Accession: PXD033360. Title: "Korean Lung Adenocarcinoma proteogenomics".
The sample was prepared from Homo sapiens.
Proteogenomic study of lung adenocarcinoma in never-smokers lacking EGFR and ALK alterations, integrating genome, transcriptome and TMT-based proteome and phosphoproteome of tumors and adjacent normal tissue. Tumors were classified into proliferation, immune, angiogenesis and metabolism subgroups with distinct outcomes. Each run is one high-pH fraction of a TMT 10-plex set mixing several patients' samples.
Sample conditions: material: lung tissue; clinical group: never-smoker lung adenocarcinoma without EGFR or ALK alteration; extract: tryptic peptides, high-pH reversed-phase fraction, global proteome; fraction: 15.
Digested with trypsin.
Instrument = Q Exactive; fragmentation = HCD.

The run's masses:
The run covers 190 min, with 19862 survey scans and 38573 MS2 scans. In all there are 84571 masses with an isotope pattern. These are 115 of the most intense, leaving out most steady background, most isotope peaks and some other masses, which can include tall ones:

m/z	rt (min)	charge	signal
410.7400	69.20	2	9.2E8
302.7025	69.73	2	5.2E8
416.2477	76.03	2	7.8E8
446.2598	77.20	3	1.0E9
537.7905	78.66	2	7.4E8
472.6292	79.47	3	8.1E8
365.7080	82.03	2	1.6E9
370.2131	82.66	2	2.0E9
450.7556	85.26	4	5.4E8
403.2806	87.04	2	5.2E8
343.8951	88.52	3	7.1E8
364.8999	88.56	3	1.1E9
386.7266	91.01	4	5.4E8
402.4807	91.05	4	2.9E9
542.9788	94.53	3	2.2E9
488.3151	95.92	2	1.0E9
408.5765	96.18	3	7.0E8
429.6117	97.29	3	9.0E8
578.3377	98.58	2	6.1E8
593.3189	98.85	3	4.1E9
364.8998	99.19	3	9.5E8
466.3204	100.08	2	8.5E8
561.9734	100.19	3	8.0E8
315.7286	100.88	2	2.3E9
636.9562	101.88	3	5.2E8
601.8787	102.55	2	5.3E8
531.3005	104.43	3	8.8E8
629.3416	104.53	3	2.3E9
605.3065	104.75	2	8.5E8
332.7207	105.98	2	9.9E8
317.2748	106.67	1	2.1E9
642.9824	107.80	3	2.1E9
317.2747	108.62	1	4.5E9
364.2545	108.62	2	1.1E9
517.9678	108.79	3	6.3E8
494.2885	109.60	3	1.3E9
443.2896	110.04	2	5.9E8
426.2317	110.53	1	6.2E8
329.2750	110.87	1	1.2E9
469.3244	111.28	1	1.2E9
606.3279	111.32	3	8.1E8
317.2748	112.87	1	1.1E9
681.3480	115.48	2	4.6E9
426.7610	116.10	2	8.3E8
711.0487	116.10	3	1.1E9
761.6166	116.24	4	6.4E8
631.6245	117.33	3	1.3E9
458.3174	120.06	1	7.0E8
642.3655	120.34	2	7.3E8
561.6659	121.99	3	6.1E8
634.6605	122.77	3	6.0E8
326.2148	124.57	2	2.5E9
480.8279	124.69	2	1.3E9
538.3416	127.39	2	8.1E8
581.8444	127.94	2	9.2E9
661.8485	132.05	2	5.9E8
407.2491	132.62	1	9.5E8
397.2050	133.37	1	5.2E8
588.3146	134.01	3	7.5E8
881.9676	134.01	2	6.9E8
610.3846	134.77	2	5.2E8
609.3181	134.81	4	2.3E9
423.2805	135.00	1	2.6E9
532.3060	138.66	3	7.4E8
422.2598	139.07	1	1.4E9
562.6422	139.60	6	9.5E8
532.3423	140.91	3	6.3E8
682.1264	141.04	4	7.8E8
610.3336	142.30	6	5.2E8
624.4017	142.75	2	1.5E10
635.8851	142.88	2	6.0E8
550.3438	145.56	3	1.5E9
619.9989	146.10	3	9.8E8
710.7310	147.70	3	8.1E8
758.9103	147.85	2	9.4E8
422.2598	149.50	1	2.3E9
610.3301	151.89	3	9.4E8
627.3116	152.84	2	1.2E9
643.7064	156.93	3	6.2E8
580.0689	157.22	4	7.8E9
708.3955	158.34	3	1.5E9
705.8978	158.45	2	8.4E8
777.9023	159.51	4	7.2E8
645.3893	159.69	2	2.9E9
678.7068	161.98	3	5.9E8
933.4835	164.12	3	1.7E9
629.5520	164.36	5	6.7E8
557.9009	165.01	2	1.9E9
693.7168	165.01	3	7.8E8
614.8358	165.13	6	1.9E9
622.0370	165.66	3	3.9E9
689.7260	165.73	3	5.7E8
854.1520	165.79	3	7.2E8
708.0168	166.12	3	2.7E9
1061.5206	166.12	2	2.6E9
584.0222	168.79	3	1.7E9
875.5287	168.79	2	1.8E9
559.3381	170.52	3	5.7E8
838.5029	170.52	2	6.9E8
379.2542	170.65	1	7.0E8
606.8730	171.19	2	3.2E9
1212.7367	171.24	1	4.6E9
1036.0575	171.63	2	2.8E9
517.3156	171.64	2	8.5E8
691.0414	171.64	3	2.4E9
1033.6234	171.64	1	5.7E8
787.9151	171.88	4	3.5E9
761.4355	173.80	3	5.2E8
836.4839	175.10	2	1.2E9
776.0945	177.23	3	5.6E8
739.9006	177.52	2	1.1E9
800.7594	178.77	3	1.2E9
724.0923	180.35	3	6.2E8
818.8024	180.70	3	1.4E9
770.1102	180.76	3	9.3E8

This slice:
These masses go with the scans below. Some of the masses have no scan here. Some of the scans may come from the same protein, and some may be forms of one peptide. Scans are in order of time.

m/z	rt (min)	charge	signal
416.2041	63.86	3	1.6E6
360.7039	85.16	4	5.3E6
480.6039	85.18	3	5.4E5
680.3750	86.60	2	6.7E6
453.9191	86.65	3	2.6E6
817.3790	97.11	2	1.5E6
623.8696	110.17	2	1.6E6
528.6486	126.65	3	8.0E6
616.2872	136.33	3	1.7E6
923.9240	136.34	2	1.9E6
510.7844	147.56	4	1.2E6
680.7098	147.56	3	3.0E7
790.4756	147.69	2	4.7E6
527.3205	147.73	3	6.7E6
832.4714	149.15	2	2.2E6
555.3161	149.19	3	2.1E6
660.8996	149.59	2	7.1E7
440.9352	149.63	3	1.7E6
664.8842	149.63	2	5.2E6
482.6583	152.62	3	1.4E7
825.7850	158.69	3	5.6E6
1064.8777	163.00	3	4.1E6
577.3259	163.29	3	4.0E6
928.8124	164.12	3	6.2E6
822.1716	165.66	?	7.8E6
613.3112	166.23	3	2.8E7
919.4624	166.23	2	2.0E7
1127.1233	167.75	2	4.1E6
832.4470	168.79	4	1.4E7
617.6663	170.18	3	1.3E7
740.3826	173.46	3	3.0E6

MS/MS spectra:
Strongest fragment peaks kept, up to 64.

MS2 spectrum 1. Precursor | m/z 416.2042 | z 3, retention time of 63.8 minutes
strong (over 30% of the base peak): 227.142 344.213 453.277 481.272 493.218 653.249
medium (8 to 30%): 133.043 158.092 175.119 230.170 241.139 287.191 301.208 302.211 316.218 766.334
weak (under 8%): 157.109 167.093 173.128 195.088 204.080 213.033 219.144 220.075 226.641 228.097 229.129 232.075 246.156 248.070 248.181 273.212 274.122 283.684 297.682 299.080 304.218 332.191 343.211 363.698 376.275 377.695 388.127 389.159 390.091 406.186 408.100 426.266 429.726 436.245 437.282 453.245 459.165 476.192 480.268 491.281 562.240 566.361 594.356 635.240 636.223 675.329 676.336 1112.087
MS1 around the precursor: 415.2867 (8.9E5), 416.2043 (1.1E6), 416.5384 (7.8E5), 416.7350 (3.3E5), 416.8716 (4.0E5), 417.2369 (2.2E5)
Best hit: (+229.16)-GGHLC(+57.02)SC(+57.02)AR
Conf.: 0.99
Protein: Prolow-density lipoprotein receptor-related protein 1 (LRP1, Q07954)
Peak assignments: y1 +R (175.119); y2 +A (246.156); y3 +C(+57.02) (406.186); y4 +S (493.218); y5 +C(+57.02) (653.249); y6 +L (766.334); b1 +(+229.16)-G (287.191); b2 +G (344.213); b3 +H (481.272); b3++ (241.139); b4 +L (594.356); b4++ (297.682); b5++ +C(+57.02) (377.695); y1-H2O (157.109); y1-NH3 (158.092); y2-NH3 (229.129); y3-NH3 (389.159); y4-NH3 (476.192); y5-H2O (635.240); y5-NH3 (636.223); a2 (316.218); a3 (453.277); a4 (566.361); int. GH-CO (167.093); int. GH (195.088); int. C(+57.02)A-CO (204.080); int. C(+57.02)S-CO (220.075); int. C(+57.02)A (232.075); int. C(+57.02)S (248.070); int. LC(+57.02) (274.122); int. C(+57.02)SC(+57.02)-H2O (390.091); int. C(+57.02)SC(+57.02) (408.100); imm(C(cam)) (133.043); intact tag (230.170)

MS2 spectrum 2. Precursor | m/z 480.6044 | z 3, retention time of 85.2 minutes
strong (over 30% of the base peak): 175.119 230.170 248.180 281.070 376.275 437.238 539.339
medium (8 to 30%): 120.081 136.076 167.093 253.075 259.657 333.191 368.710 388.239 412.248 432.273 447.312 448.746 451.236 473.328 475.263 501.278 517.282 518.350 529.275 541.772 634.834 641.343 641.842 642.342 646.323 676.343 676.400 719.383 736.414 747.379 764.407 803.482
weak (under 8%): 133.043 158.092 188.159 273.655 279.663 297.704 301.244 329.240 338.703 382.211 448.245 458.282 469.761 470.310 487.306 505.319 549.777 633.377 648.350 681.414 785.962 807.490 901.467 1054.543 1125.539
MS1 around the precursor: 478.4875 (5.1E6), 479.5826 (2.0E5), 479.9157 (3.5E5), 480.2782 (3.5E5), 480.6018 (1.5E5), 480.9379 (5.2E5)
Best hit: (+229.16)-RC(+57.02)FAHYK(+229.16)
Conf.: 0.95
Protein: DnaJ homolog subfamily C member 3 (DNAJC3, Q13217)
Peak assignments: y1 +K(+229.16) (376.275); y2 +Y (539.339); y3 +H (676.400); y3++ (338.703); y6 +C(+57.02)FA (1054.543); b2++ +(+229.16)-RC(+57.02) (273.655); b4 +FA (764.407); b5 +H (901.467); b5++ (451.236); b2-NH3 (529.275); b3-NH3 (676.343); b4-NH3 (747.379); a4 (736.414); imm(F) (120.081); imm(C(cam)) (133.043); imm(Y) (136.076); intact tag (230.170)

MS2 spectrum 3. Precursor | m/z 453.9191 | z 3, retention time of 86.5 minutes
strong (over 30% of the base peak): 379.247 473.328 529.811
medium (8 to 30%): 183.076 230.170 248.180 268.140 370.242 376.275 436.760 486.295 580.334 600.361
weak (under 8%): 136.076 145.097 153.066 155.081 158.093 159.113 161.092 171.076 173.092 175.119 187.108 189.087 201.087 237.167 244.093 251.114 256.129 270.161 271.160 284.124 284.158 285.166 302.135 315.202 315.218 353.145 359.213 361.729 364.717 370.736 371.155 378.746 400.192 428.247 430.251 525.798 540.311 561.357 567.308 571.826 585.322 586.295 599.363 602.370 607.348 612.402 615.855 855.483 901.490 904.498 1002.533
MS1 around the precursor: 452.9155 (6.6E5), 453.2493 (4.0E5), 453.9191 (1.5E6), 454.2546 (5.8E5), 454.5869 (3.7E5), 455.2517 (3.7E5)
Best hit: (+42.01)-SATSVDQRPK(+229.16)
Conf.: 0.99
Protein: YTH domain-containing family protein 3 (YTHDF3, Q7Z739)
Peak assignments: y1 +K(+229.16) (376.275); y2 +P (473.328); y2++ (237.167); y3++ +R (315.218); y4++ +Q (379.247); y5++ +D (436.760); y6++ +V (486.295); y7++ +S (529.811); y8++ +T (580.334); y9++ +A (615.855); b2 +(+42.01)-SA (201.087); b3 +T (302.135); y3-NH3 (612.402); y4-NH3++ (370.736); y5-NH3 (855.483); y5-NH3++ (428.247); y8-NH3++ (571.826); b2-H2O (183.076); b3-H2O (284.124); b4-H2O (371.155); a2 (173.092); int. SV-CO (159.113); int. TS-CO (161.092); int. TS-H2O (171.076); int. SV (187.108); int. TS (189.087); int. DQ (244.093); int. QR (285.166); int. DQR (400.192); intact tag (230.170)

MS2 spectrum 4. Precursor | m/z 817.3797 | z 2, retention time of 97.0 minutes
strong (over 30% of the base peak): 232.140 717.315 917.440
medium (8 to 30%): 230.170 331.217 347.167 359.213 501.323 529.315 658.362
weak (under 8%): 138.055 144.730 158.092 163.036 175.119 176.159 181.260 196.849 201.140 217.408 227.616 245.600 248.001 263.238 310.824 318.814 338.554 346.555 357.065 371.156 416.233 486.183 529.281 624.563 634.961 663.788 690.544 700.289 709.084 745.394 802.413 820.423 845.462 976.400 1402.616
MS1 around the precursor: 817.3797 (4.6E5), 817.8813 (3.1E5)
Best hit: (+229.16)-EGIESGDPGTDDGR
Conf.: 0.99
Protein: Aspartyl/asparaginyl beta-hydroxylase (ASPH, Q12797)
Peak assignments: y1 +R (175.119); y2 +G (232.140); y3 +D (347.167); y7 (717.315); y10 +SGD (976.400); b1 +(+229.16)-E (359.213); b2 +G (416.233); b3 +I (529.315); b4 +E (658.362); b5 +S (745.394); b6 +G (802.413); b7 +D (917.440); b12 (1402.616); y1-NH3 (158.092); y7-NH3 (700.289); a1 (331.217); a3 (501.323); int. DPGT (371.156); int. PGTDD (486.183); intact tag (230.170)

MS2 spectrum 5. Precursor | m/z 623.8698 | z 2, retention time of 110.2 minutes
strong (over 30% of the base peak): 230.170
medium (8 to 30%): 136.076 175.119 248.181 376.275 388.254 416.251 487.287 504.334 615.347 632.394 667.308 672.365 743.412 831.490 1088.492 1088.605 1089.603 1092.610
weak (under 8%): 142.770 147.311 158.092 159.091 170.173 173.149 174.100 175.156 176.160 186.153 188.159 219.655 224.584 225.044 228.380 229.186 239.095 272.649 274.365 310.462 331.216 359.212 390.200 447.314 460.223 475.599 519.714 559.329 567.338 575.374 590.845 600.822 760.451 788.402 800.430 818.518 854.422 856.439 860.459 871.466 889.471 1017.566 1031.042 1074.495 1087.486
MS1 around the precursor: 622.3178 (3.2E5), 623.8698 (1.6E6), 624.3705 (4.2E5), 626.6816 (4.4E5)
Best hit: (+229.16)-WAQGAGAK(+229.16)
Conf.: 0.99
Protein: E3 SUMO-protein ligase CBX4 (CBX4, O00257)
Peak assignments: y1 +K(+229.16) (376.275); y2 +A (447.314); y3 +G (504.334); y4 +A (575.374); y5 +G (632.394); y6 +Q (760.451); y7 +A (831.490); b1 +(+229.16)-W (416.251); b2 +A (487.287); b3 +Q (615.347); b4 +G (672.365); b5 +A (743.412); b6 +G (800.430); b7 +A (871.466); a1 (388.254); imm(W) (159.091); intact tag (230.170)

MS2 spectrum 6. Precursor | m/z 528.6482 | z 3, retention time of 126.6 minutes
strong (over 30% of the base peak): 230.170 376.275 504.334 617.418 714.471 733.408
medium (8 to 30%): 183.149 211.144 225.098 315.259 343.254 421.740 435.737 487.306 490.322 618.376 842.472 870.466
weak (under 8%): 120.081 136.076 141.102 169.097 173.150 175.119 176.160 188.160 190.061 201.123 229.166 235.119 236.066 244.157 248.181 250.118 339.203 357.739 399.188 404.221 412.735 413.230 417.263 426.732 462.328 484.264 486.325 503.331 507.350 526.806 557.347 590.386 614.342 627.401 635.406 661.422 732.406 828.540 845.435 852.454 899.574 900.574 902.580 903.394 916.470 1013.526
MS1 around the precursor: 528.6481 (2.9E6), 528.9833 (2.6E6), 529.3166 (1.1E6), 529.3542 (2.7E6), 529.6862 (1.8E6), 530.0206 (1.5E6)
Best hit: (+229.16)-IFQDHPLQK(+229.16)
Conf.: 0.99
Protein: Band 3 anion transport protein (SLC4A1, P02730)
Peak assignments: y1 +K(+229.16) (376.275); y2 +Q (504.334); y3 +L (617.418); y4 +P (714.471); y4++ (357.739); b1 +(+229.16)-I (343.254); b2 +F (490.322); b3 +Q (618.376); b4 +D (733.408); b5 +H (870.466); b5++ (435.737); b6++ +P (484.264); y2-H2O (486.325); y2-NH3 (487.306); y2-NH3++ (244.157); b5-H2O (852.454); b5-H2O++ (426.732); a1 (315.259); a2 (462.328); a3 (590.386); a5 (842.472); int. PL-CO (183.149); int. PL (211.144); int. HP (235.119); int. PLQ (339.203); imm(F) (120.081); intact tag (230.170)

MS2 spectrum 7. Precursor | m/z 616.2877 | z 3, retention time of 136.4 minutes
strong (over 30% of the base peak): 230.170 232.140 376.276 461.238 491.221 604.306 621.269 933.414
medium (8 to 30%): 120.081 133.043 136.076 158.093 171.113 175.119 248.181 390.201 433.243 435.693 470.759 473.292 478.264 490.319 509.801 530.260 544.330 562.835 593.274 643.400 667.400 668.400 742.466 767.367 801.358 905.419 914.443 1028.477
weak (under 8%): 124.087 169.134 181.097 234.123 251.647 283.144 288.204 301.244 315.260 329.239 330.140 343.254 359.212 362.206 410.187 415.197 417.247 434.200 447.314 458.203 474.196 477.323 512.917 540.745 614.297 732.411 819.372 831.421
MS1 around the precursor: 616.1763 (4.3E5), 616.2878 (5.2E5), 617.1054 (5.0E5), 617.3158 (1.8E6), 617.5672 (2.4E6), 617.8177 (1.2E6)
Best hit: (+229.16)-C(+57.02)AC(+57.02)PTNFYLGSDGR
Conf.: 0.99
Protein: Prolow-density lipoprotein receptor-related protein 1 (LRP1, Q07954)
Peak assignments: y1 +R (175.119); y2 +G (232.140); y4 +SD (434.200); y5 +G (491.221); y6 +L (604.306); y7 +Y (767.367); y8 +F (914.443); y9 +N (1028.477); b1 +(+229.16)-C(+57.02) (390.201); b2 +A (461.238); b3 +C(+57.02) (621.269); b5 +PT (819.372); b6 +N (933.414); y1-NH3 (158.093); y3-NH3 (330.140); y5-NH3 (474.196); b5-H2O (801.358); a1 (362.206); a2 (433.243); a3 (593.274); a6 (905.419); int. LG (171.113); imm(F) (120.081); imm(C(cam)) (133.043); imm(Y) (136.076); intact tag (230.170)

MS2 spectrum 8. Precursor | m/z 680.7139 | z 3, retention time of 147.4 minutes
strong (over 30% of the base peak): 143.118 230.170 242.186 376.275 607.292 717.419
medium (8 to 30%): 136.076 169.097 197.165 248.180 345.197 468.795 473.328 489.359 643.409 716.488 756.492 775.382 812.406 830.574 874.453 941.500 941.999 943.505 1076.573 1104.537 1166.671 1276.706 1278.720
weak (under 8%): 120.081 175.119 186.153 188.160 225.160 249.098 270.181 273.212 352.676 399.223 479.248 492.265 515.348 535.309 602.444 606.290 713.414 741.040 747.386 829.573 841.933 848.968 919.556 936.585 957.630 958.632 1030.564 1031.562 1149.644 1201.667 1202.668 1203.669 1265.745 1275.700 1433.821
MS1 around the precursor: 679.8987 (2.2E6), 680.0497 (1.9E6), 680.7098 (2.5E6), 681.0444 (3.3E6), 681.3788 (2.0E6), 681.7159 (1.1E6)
Best hit: (+229.16)-DFDPAVTEYIQRK(+229.16)
Conf.: 0.90
Protein: Fructose-1,6-bisphosphatase 1 (FBP1, P09467)
Peak assignments: y1 +K(+229.16) (376.275); y5 (936.585); y5++ (468.795); y7 +TE (1166.671); y8 +V (1265.745); y10 +PA (1433.821); y10++ (717.419); b1 +(+229.16)-D (345.197); b2 +F (492.265); b3 +D (607.292); b5 +PA (775.382); b6 +V (874.453); b8 +TE (1104.537); y2-NH3 (515.348); y3-NH3 (643.409); y4-NH3 (756.492); y5-NH3 (919.556); y7-NH3 (1149.644); a5 (747.386); int. PA (169.097); imm(F) (120.081); imm(Y) (136.076); intact tag (230.170)

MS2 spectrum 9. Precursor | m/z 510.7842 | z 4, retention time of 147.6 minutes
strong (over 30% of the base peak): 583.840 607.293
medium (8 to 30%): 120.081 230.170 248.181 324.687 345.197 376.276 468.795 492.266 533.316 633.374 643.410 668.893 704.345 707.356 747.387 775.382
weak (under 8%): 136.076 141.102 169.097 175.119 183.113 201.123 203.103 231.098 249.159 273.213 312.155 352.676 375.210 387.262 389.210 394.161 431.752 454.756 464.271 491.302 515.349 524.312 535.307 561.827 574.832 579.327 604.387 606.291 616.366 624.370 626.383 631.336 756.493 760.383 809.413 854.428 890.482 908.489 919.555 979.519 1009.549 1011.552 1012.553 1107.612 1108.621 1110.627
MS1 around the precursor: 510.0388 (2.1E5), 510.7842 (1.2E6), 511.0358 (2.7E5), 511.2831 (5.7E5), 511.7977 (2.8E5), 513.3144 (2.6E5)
The same neutral mass as scan 8, in a different charge state and at about the same time. Recurring here: scan 8's b1, b2, b3, b5, y1 and y5++.
Best hit: (+229.16)-DFDPAVTEYIQRK(+229.16)
Conf.: 0.99
Protein: Fructose-1,6-bisphosphatase 1 (FBP1, P09467)
Peak assignments: y1 +K(+229.16) (376.276); y4++ +IQR (387.262); y5++ +Y (468.795); y6++ +E (533.316); y7++ +T (583.840); y8++ +V (633.374); y9++ +A (668.893); b1 +(+229.16)-D (345.197); b2 +F (492.266); b3 +D (607.293); b4 +P (704.345); b5 +A (775.382); y2-NH3 (515.349); y3-NH3 (643.410); y4-NH3 (756.493); y5-NH3 (919.555); y6-H2O++ (524.312); y7-H2O++ (574.832); y8-H2O++ (624.370); a2 (464.271); a5 (747.387); int. PA-CO (141.102); int. PA (169.097); int. VT-H2O (183.113); int. VT (201.123); int. TE-CO (203.103); int. TE (231.098); int. TEY (394.161); imm(F) (120.081); imm(Y) (136.076); intact tag (230.170)

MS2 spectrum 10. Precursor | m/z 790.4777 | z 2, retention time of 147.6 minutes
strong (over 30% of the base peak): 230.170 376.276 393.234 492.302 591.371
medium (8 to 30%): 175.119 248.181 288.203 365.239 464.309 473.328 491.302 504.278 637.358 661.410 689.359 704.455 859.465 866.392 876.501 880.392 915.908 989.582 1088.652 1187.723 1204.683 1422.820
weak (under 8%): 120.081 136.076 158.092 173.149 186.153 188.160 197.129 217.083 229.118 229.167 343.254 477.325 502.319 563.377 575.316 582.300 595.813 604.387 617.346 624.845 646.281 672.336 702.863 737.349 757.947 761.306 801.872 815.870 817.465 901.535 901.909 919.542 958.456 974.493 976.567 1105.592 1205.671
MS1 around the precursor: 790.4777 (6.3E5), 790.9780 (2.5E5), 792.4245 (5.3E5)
Best hit: (+229.16)-YVVISQGLDK(+229.16)
Conf.: 0.99
Protein: Prolow-density lipoprotein receptor-related protein 1 (LRP1, Q07954)
Peak assignments: y1 +K(+229.16) (376.276); y2 +D (491.302); y3 +L (604.387); y4 +G (661.410); y6 +SQ (876.501); y7 +I (989.582); y8 +V (1088.652); y9 +V (1187.723); b1 +(+229.16)-Y (393.234); b2 +V (492.302); b3 +V (591.371); b4 +I (704.455); b6 +SQ (919.542); b7 +G (976.567); b9 +LD (1204.683); y6-NH3 (859.465); b6-H2O (901.535); a1 (365.239); a2 (464.309); a3 (563.377); int. LD (229.118); imm(Y) (136.076); intact tag (230.170)

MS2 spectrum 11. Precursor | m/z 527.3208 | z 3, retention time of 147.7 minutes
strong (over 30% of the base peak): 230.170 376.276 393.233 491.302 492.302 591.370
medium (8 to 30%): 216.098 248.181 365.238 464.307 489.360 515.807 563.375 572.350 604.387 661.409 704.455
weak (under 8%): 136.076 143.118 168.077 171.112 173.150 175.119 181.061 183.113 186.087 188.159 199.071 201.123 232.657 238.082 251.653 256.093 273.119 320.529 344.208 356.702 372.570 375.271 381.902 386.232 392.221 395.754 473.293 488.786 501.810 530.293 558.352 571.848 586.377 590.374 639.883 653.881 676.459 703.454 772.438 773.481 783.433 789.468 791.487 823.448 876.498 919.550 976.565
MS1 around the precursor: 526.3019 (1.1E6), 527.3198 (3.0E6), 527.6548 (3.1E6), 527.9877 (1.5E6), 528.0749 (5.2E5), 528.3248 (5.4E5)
Same neutral mass as scan 10, at another charge and at about the same time. Recurring here: that scan's b4, b6, b7, y1, y2, y3, y4 and y6.
Best hit: (+229.16)-YVVISQGLDK(+229.16)
Conf.: 0.99
Protein: Prolow-density lipoprotein receptor-related protein 1 (LRP1, Q07954)
Peak assignments: y1 +K(+229.16) (376.276); y2 +D (491.302); y3 +L (604.387); y4 +G (661.409); y5 +Q (789.468); y6 +S (876.498); b1 +(+229.16)-Y (393.233); b2 +V (492.302); b3 +V (591.370); b4 +I (704.455); b5 +S (791.487); b6 +Q (919.550); b7 +G (976.565); y2-H2O (473.293); y3-H2O (586.377); y5-NH3 (772.438); y5-H2O++ (386.232); b5-H2O (773.481); a1 (365.238); a2 (464.307); a3 (563.375); a4 (676.459); int. GL-CO (143.118); int. GL (171.112); int. IS-H2O (183.113); int. QG (186.087); int. IS (201.123); int. SQ (216.098); int. SQG (273.119); imm(Y) (136.076); intact tag (230.170)

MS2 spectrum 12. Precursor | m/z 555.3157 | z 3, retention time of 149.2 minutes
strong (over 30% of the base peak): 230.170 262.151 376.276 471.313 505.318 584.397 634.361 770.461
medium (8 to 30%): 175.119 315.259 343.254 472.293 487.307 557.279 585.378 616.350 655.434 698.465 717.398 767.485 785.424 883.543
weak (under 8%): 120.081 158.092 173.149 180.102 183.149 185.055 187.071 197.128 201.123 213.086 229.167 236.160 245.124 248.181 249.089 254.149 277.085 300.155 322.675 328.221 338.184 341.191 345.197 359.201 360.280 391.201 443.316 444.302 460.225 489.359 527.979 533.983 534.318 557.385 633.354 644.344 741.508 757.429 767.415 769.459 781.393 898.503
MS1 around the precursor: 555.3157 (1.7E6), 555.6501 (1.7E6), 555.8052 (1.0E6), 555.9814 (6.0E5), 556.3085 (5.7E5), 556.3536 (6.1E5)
Best hit: (+229.16)-IQIADLM(+15.99)EEK(+229.16)
Conf.: 0.99
Protein: Gamma-interferon-inducible protein 16 (IFI16, Q16666) (or a close relative)
Peak assignments: y1 +K(+229.16) (376.276); y2 +E (505.318); y3 +E (634.361); y4 +M(+15.99) (781.393); y4++ (391.201); b1 +(+229.16)-I (343.254); b2 +Q (471.313); b3 +I (584.397); b4 +A (655.434); b5 +D (770.461); b6 +L (883.543); y2-H2O (487.307); y3-H2O (616.350); y4-CH4SO (717.398); y4-CH4SO++ (359.201); a1 (315.259); a2 (443.316); precursor-CH4SO+++ (533.983); int. AD (187.071); int. M(+15.99)E-CO (249.089); int. M(+15.99)E (277.085); int. IAD (300.155); intact tag (230.170)

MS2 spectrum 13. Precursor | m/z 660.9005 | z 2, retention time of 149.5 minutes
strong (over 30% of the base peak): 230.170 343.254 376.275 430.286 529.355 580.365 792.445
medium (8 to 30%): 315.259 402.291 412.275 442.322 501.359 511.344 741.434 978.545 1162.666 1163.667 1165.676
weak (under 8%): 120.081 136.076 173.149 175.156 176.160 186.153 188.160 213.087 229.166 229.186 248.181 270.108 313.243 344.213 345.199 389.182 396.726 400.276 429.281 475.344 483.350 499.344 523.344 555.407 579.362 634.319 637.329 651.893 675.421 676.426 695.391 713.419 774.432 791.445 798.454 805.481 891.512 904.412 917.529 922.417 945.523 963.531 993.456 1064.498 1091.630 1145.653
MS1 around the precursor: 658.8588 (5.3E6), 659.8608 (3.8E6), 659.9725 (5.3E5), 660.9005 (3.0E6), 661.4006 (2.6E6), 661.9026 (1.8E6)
Best hit: (+229.16)-LSVPDGFK(+229.16)
Conf.: 0.99
Protein: Band 3 anion transport protein (SLC4A1, P02730)
Peak assignments: y1 +K(+229.16) (376.275); y2 +F (523.344); y3 +G (580.365); y4 +D (695.391); y5 +P (792.445); y5++ (396.726); y6 +V (891.512); y7 +S (978.545); b1 +(+229.16)-L (343.254); b2 +S (430.286); b3 +V (529.355); b5 +PD (741.434); b6 +G (798.454); b7 +F (945.523); y5-H2O (774.432); b2-H2O (412.275); b3-H2O (511.344); a1 (315.259); a2 (402.291); a3 (501.359); a7 (917.529); precursor-H2O++ (651.893); int. PD (213.087); int. PDG (270.108); imm(F) (120.081); intact tag (230.170)

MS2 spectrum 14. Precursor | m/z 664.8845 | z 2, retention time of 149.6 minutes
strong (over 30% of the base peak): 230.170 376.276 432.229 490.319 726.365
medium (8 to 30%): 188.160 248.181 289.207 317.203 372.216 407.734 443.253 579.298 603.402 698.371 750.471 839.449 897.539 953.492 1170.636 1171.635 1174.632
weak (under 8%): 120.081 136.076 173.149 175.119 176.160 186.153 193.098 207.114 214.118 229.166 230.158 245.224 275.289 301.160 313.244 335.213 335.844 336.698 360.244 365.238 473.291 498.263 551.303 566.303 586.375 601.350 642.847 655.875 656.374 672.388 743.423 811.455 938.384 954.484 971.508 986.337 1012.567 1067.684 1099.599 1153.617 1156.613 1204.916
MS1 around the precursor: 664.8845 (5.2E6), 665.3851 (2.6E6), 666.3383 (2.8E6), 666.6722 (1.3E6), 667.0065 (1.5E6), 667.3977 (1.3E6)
Best hit: (+229.16)-SDFFINK(+229.16)
Conf.: 0.99
Protein: Probable E3 ubiquitin-protein ligase HERC4 (HERC4, Q5GLZ8)
Peak assignments: y1 +K(+229.16) (376.276); y2 +N (490.319); y3 +I (603.402); y4 +F (750.471); y5 +F (897.539); y6 +D (1012.567); b1 +(+229.16)-S (317.203); b2 +D (432.229); b3 +F (579.298); b4 +F (726.365); b5 +I (839.449); b6 +N (953.492); y2-NH3 (473.291); y3-NH3 (586.375); a1 (289.207); a3 (551.303); a4 (698.371); a5 (811.455); precursor-H2O++ (655.875); precursor-NH3++ (656.374); imm(F) (120.081); intact tag (230.170)

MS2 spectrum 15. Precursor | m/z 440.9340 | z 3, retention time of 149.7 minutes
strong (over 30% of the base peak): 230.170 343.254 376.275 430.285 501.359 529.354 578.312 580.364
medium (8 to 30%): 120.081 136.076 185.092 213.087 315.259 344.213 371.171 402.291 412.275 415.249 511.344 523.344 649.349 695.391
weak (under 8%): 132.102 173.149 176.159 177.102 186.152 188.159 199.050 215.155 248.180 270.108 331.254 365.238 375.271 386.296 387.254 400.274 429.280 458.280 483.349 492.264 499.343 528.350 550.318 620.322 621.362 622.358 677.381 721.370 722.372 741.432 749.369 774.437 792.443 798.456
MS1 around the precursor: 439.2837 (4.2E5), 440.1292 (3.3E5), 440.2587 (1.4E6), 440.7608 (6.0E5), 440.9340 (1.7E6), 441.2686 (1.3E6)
The same neutral mass as scan 13, in a different charge state and at about the same time. Shared peaks include scan 13's b3, b5, b6, y1, y2, y3, y4 and y5.
Best hit: (+229.16)-LSVPDGFK(+229.16)
Conf.: 0.99
Protein: Band 3 anion transport protein (SLC4A1, P02730)
Peak assignments: y1 +K(+229.16) (376.275); y2 +F (523.344); y3 +G (580.364); y4 +D (695.391); y5 +P (792.443); b1 +(+229.16)-L (343.254); b2 +S (430.285); b3 +V (529.354); b5 +PD (741.432); b6 +G (798.456); y4-H2O (677.381); y5-H2O (774.437); b2-H2O (412.275); b3-H2O (511.344); a1 (315.259); a2 (402.291); a3 (501.359); int. PD-CO (185.092); int. PD (213.087); int. PDG (270.108); imm(F) (120.081); intact tag (230.170)

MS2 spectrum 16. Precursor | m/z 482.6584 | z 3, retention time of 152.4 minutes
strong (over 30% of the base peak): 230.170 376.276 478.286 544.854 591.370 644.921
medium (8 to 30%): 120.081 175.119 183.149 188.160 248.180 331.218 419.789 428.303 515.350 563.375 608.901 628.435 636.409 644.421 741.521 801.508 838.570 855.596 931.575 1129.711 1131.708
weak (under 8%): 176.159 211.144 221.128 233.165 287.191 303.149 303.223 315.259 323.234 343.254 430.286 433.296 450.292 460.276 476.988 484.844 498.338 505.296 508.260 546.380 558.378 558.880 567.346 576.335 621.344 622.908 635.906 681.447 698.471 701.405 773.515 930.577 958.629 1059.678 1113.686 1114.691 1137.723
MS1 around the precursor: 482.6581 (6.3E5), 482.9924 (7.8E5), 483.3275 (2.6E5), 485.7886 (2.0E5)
Best hit: (+229.16)-TFLPLLRK(+229.16)
Conf.: 0.99
Protein: 17-beta-hydroxysteroid dehydrogenase type 2 (HSD17B2, P37059)
Peak assignments: y1 +K(+229.16) (376.276); y3++ +LR (323.234); y5 +PL (855.596); y5++ (428.303); y6++ +L (484.844); y7++ +F (558.378); b1 +(+229.16)-T (331.218); b2 +F (478.286); b3 +L (591.370); b5 +PL (801.508); y2-NH3 (515.350); y3-NH3 (628.435); y4-NH3 (741.521); y5-NH3 (838.570); y5-NH3++ (419.789); b2-H2O (460.276); a1 (303.223); a2 (450.292); a3 (563.375); a5 (773.515); precursor-NH3+++ (476.988); int. LP-CO (183.149); int. LP (211.144); imm(F) (120.081); intact tag (230.170); y7++ 13C (558.880)

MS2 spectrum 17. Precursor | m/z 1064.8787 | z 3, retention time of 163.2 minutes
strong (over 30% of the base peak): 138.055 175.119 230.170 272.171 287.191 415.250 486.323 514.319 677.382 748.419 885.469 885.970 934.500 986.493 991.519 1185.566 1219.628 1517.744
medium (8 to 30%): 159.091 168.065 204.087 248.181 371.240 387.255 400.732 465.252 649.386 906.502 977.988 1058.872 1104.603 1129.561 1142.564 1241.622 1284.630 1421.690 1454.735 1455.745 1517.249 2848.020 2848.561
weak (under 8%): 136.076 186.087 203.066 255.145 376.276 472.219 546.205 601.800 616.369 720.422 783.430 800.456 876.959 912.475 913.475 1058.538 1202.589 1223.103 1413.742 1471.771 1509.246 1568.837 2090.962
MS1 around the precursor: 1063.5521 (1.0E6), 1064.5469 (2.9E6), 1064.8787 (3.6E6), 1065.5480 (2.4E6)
Best hit: (+229.16)-GQVYAWGLDSDGQLGLVGSEEC(+57.02)IRVPR at M+2
Conf.: 0.99
Protein: Probable E3 ubiquitin-protein ligase HERC4 (HERC4, Q5GLZ8)
Peak assignments: y1 +R (175.119); y2 +P (272.171); y3 +V (371.240); y6 +C(+57.02)IR (800.456); y6++ (400.732); y7++ +E (465.252); y8 +E (1058.538); y10 +GS (1202.589); y10++ (601.800); y13 +GLV (1471.771); y16++ +GQL (885.469); y18++ +SD (986.493); b1 +(+229.16)-G (287.191); b2 +Q (415.250); b3 +V (514.319); b4 +Y (677.382); b5 +A (748.419); b6 +W (934.500); b7 +G (991.519); b8 +L (1104.603); b9 +D (1219.628); b11 +SD (1421.690); y2-NH3 (255.145); y6-NH3 (783.430); y7-NH3 (912.475); y10-NH3 (1185.566); y11-NH3 (1284.630); y13-NH3 (1454.735); y16-NH3++ (876.959); y18-NH3++ (977.988); a2 (387.255); a3 (486.323); a4 (649.386); a5 (720.422); a6 (906.502); int. GQ (186.087); int. DS (203.066); int. WGLD (472.219); imm(Y) (136.076); imm(W) (159.091); intact tag (230.170); y16++ 13C (885.970); y7-NH3 13C (913.475); y13-NH3 13C (1455.745)

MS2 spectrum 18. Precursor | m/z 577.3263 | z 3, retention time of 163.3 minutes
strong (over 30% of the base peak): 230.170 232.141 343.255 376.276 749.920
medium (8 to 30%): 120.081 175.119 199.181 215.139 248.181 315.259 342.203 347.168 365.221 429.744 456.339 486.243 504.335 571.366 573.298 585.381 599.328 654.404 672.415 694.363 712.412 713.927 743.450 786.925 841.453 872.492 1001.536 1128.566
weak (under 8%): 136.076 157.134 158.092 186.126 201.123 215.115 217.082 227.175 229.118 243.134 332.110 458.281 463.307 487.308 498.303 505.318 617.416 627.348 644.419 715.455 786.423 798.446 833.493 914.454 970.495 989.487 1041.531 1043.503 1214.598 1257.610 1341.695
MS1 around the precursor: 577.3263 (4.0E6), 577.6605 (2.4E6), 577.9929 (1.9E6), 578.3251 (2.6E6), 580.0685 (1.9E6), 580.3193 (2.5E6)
Best hit: (+229.16)-LIESAEELIRDGR
Conf.: 0.99
Protein: DnaJ homolog subfamily C member 3 (DNAJC3, Q13217)
Peak assignments: y1 +R (175.119); y2 +G (232.141); y3 +D (347.168); y6++ +LIR (365.221); y7++ +E (429.744); y10++ +SAE (573.298); y12++ +IE (694.363); b1 +(+229.16)-L (343.255); b2 +I (456.339); b3 +E (585.381); b4 +S (672.415); b5 +A (743.450); b6 +E (872.492); b7 +E (1001.536); b11++ (749.920); y1-NH3 (158.092); y2-NH3 (215.115); y4-NH3 (486.243); y4-H2O++ (243.134); y5-NH3 (599.328); y6-NH3 (712.412); y7-NH3 (841.453); y8-NH3 (970.495); y9-NH3 (1041.531); y10-NH3 (1128.566); y11-NH3 (1257.610); b4-H2O (654.404); a1 (315.259); a4 (644.419); a5 (715.455); int. LI-CO (199.181); int. ES (217.082); int. LI (227.175); int. LIRD (498.303); intact tag (230.170)

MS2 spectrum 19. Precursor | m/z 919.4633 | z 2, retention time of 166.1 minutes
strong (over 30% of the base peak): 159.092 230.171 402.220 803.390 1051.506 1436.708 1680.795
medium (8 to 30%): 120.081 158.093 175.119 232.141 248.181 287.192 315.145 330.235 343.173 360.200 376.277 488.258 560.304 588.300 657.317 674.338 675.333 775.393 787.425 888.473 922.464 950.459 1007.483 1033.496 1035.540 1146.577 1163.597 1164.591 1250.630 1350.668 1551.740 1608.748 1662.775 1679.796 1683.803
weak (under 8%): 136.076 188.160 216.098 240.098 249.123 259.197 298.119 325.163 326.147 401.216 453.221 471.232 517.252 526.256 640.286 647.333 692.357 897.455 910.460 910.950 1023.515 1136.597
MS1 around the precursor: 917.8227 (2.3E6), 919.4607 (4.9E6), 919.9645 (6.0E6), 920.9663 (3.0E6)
Best hit: (+229.16)-GDWSQFTLWQQGR
Conf.: 0.99
Protein: Aspartyl/asparaginyl beta-hydroxylase (ASPH, Q12797)
Peak assignments: y1 +R (175.119); y2 +G (232.141); y3 +Q (360.200); y4 +Q (488.258); y5 +W (674.338); y6 +L (787.425); y7 +T (888.473); y8 +F (1035.540); y9 +Q (1163.597); y10 +S (1250.630); y11 +W (1436.708); y12 +D (1551.740); b1 +(+229.16)-G (287.192); b2 +D (402.220); b3 +W (588.300); b4 +S (675.333); b5 +Q (803.390); b6 +F (950.459); b7 +T (1051.506); b8 +L (1164.591); b9 +W (1350.668); y1-NH3 (158.093); y3-NH3 (343.173); y4-NH3 (471.232); b4-H2O (657.317); b7-H2O (1033.496); b8-H2O (1146.577); a1 (259.197); a3 (560.304); a4 (647.333); a5 (775.393); a6 (922.464); a7 (1023.515); a8 (1136.597); precursor-H2O++ (910.460); precursor-NH3++ (910.950); int. SQ (216.098); int. FT (249.123); int. WQ (315.145); int. TLW (401.216); imm(F) (120.081); imm(W) (159.092); intact tag (230.171)

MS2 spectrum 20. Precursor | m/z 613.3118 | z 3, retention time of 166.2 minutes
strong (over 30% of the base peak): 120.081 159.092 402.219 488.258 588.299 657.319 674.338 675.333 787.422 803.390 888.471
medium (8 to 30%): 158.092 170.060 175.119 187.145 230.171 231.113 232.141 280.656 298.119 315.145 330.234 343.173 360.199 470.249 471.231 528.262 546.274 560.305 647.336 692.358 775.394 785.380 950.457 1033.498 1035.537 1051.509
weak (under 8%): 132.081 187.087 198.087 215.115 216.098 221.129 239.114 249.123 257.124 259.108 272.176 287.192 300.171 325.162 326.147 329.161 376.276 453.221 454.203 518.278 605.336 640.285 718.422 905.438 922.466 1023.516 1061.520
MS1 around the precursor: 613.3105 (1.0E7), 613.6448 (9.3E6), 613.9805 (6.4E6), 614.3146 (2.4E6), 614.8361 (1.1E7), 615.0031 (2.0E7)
Same neutral mass as scan 19, at another charge and at about the same time. The peaks in common include that scan's y1, y2, y3, y4, y5, y6, y7 and y8.
Best hit: (+229.16)-GDWSQFTLWQQGR
Conf.: 0.99
Protein: Aspartyl/asparaginyl beta-hydroxylase (ASPH, Q12797)
Peak assignments: y1 +R (175.119); y2 +G (232.141); y3 +Q (360.199); y4 +Q (488.258); y5 +W (674.338); y6 +L (787.422); y7 +T (888.471); y8 +F (1035.537); y8++ (518.278); b1 +(+229.16)-G (287.192); b2 +D (402.219); b3 +W (588.299); b4 +S (675.333); b5 +Q (803.390); b6 +F (950.457); b7 +T (1051.509); y1-NH3 (158.092); y2-NH3 (215.115); y3-NH3 (343.173); y4-H2O (470.249); y4-NH3 (471.231); y5-NH3++ (329.161); b4-H2O (657.319); b5-H2O (785.380); b7-H2O (1033.498); a3 (560.305); a4 (647.336); a5 (775.394); a6 (922.466); a7 (1023.516); int. SQ-H2O (198.087); int. SQ (216.098); int. FT-CO (221.129); int. FT-H2O (231.113); int. FT (249.123); int. QQ (257.124); int. LW-CO (272.176); int. LW (300.171); int. WQ (315.145); imm(F) (120.081); imm(W) (159.092); intact tag (230.171)

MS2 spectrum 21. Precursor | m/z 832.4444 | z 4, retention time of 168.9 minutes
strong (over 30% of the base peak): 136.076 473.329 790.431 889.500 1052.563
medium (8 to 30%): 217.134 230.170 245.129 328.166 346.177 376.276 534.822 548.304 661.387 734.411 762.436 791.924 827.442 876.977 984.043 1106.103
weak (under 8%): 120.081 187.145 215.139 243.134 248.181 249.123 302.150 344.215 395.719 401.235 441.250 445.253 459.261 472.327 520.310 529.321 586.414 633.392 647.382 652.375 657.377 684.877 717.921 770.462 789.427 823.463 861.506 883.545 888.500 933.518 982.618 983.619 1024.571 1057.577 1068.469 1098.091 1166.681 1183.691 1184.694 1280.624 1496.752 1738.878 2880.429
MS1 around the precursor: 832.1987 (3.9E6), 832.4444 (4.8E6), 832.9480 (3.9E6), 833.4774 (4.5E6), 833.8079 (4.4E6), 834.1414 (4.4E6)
Best hit: (+229.16)-NGFLEVYPFTLVADVNADRNM(+15.99)EIPK(+229.16)
Conf.: 0.90
Protein: Gamma-interferon-inducible protein 16 (IFI16, Q16666)
Peak assignments: y1 +K(+229.16) (376.276); y2 +P (473.329); y3 +I (586.414); b1 +(+229.16)-N (344.215); b2 +G (401.235); b3 +F (548.304); b4 +L (661.387); b5 +E (790.431); b6 +V (889.500); b7 +Y (1052.563); a3 (520.310); a4 (633.392); a5 (762.436); a6 (861.506); a7 (1024.571); int. TL-CO (187.145); int. TL (215.139); int. PF-CO (217.134); int. LE (243.134); int. PF (245.129); int. FT (249.123); int. PFT-H2O (328.166); int. PFT (346.177); int. PFTL (459.261); imm(F) (120.081); imm(Y) (136.076); intact tag (230.170)

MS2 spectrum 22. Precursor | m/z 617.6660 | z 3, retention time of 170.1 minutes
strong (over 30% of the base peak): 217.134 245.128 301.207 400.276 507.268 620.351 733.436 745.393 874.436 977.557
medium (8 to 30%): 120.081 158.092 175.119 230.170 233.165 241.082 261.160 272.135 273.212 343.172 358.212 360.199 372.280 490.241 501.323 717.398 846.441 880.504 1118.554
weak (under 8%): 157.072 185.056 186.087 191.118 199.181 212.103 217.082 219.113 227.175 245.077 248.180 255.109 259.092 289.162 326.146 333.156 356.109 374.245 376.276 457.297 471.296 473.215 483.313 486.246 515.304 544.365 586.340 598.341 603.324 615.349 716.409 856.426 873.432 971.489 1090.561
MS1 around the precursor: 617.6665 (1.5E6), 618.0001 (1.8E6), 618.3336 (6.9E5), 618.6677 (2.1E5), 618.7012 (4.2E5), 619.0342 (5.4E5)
Best hit: (+229.16)-AVTDEEPFLIFANR
Conf.: 0.99
Protein: Prolow-density lipoprotein receptor-related protein 1 (LRP1, Q07954)
Peak assignments: y1 +R (175.119); y2 +N (289.162); y3 +A (360.199); y4 +F (507.268); y5 +I (620.351); y6 +L (733.436); y7 +F (880.504); y8 +P (977.557); b1 +(+229.16)-A (301.207); b2 +V (400.276); b3 +T (501.323); b5 +DE (745.393); b6 +E (874.436); b7 +P (971.489); b8 +F (1118.554); y1-NH3 (158.092); y2-NH3 (272.135); y3-NH3 (343.172); y4-NH3 (490.241); y5-NH3 (603.324); y6-NH3 (716.409); b3-H2O (483.313); b4-H2O (598.341); b6-H2O (856.426); a1 (273.212); a2 (372.280); a5 (717.398); a6 (846.441); a8 (1090.561); int. AN (186.087); int. FA-CO (191.118); int. LI-CO (199.181); int. TD (217.082); int. PF-CO (217.134); int. FA (219.113); int. LI (227.175); int. FL-CO (233.165); int. EE-H2O (241.082); int. DE (245.077); int. PF (245.128); int. EE (259.092); int. FL (261.160); int. FAN (333.156); int. PFL (358.212); int. FLI (374.245); int. PFLI (471.296); imm(F) (120.081); intact tag (230.170)

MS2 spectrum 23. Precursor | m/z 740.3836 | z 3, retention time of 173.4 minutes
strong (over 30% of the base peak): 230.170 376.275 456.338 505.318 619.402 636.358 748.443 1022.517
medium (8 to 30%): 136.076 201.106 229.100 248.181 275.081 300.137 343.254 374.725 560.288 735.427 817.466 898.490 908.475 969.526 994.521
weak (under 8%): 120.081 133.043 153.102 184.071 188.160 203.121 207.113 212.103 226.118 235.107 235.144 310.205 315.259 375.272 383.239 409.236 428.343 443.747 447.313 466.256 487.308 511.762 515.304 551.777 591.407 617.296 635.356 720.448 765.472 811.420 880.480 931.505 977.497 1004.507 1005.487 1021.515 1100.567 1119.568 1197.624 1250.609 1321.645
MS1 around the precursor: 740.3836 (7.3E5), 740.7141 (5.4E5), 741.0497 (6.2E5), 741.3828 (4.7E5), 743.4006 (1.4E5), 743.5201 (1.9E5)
Best hit: (+229.16)-LLYEC(+57.02)NPMAYVMEK(+229.16)
Conf.: 0.99
Protein: Fructose-1,6-bisphosphatase 1 (FBP1, P09467)
Peak assignments: y1 +K(+229.16) (376.275); y2 +E (505.318); y3 +M (636.358); y4 +V (735.427); y5 +Y (898.490); y6 +A (969.526); y7 +M (1100.567); y8 +P (1197.624); b1 +(+229.16)-L (343.254); b2 +L (456.338); b3 +Y (619.402); b4 +E (748.443); b5 +C(+57.02) (908.475); b6 +N (1022.517); b7 +P (1119.568); b8 +M (1250.609); b9 +A (1321.645); y2-H2O (487.308); y5-H2O (880.480); b6-H2O (1004.507); b6-NH3 (1005.487); a1 (315.259); a2 (428.343); a3 (591.407); a4 (720.448); a6 (994.521); int. PM-CO (201.106); int. AY-CO (207.113); int. NP (212.103); int. PM (229.100); int. AY (235.107); int. C(+57.02)N (275.081); int. PMA (300.137); imm(C(cam)) (133.043); imm(Y) (136.076); intact tag (230.170)

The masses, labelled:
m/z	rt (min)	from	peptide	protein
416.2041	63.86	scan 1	(+229.16)-GGHLC(+57.02)SC(+57.02)AR	LRP1
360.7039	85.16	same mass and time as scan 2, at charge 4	(+229.16)-RC(+57.02)FAHYK(+229.16)	DNAJC3
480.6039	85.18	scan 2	(+229.16)-RC(+57.02)FAHYK(+229.16)	DNAJC3
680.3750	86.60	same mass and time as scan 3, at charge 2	(+42.01)-SATSVDQRPK(+229.16)	YTHDF3
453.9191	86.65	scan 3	(+42.01)-SATSVDQRPK(+229.16)	YTHDF3
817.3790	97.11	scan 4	(+229.16)-EGIESGDPGTDDGR	ASPH
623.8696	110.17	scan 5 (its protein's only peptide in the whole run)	(+229.16)-WAQGAGAK(+229.16)	CBX4 (rests on one peptide)
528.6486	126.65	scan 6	(+229.16)-IFQDHPLQK(+229.16)	SLC4A1
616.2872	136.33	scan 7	(+229.16)-C(+57.02)AC(+57.02)PTNFYLGSDGR	LRP1
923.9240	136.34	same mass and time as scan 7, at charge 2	(+229.16)-C(+57.02)AC(+57.02)PTNFYLGSDGR	LRP1
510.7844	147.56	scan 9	(+229.16)-DFDPAVTEYIQRK(+229.16)	FBP1
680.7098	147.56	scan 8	(+229.16)-DFDPAVTEYIQRK(+229.16)	FBP1
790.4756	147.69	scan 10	(+229.16)-YVVISQGLDK(+229.16)	LRP1
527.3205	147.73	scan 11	(+229.16)-YVVISQGLDK(+229.16)	LRP1
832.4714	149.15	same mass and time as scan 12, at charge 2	(+229.16)-IQIADLM(+15.99)EEK(+229.16)	IFI16 (or a close relative)
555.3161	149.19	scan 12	(+229.16)-IQIADLM(+15.99)EEK(+229.16)	IFI16 (or a close relative)
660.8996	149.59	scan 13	(+229.16)-LSVPDGFK(+229.16)	SLC4A1
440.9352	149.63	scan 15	(+229.16)-LSVPDGFK(+229.16)	SLC4A1
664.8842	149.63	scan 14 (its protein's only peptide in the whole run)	(+229.16)-SDFFINK(+229.16)	HERC4 (rests on one peptide)
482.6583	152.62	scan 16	(+229.16)-TFLPLLRK(+229.16)	HSD17B2
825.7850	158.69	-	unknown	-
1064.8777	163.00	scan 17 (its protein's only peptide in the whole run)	(+229.16)-GQVYAWGLDSDGQLGLVGSEEC(+57.02)IRVPR at M+2	HERC4 (rests on one peptide)
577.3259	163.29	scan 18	(+229.16)-LIESAEELIRDGR	DNAJC3
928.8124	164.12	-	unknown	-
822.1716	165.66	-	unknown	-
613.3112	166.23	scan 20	(+229.16)-GDWSQFTLWQQGR	ASPH
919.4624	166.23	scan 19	(+229.16)-GDWSQFTLWQQGR	ASPH
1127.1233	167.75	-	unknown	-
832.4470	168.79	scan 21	(+229.16)-NGFLEVYPFTLVADVNADRNM(+15.99)EIPK(+229.16)	IFI16
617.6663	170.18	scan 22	(+229.16)-AVTDEEPFLIFANR	LRP1
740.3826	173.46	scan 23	(+229.16)-LLYEC(+57.02)NPMAYVMEK(+229.16)	FBP1

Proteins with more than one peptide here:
- Scans 1, 7, 10, 11 and 22: 4 peptides of Prolow-density lipoprotein receptor-related protein 1 (LRP1, Q07954). These scans cover residues 2000-2009, 3023-3036, 3315-3328 and 3843-3851 of its 4544 residues.
- Scans 2 and 18: 2 peptides of DnaJ homolog subfamily C member 3 (DNAJC3, Q13217). These scans cover residues 257-263 and 271-283 of its 504 residues.
- Scans 4, 19 and 20: 2 peptides of Aspartyl/asparaginyl beta-hydroxylase (ASPH, Q12797). These scans cover residues 513-526 and 623-635 of its 758 residues.
- Scans 6, 13 and 15: 2 peptides of Band 3 anion transport protein (SLC4A1, P02730). These scans cover residues 543-551 and 632-639 of its 911 residues.
- Scans 8, 9 and 23: 2 peptides of Fructose-1,6-bisphosphatase 1 (FBP1, P09467). These scans cover residues 219-231 and 278-291 of its 338 residues.
- Scans 12 and 21: 2 peptides of Gamma-interferon-inducible protein 16 (IFI16, Q16666). These scans cover residues 46-55 and 639-663 of its 785 residues. 1 of the peptides could also come from a close relative.
- Scans 14 and 17: 2 peptides of Probable E3 ubiquitin-protein ligase HERC4 (HERC4, Q5GLZ8). These scans cover residues 28-34 and 103-129 of its 1057 residues.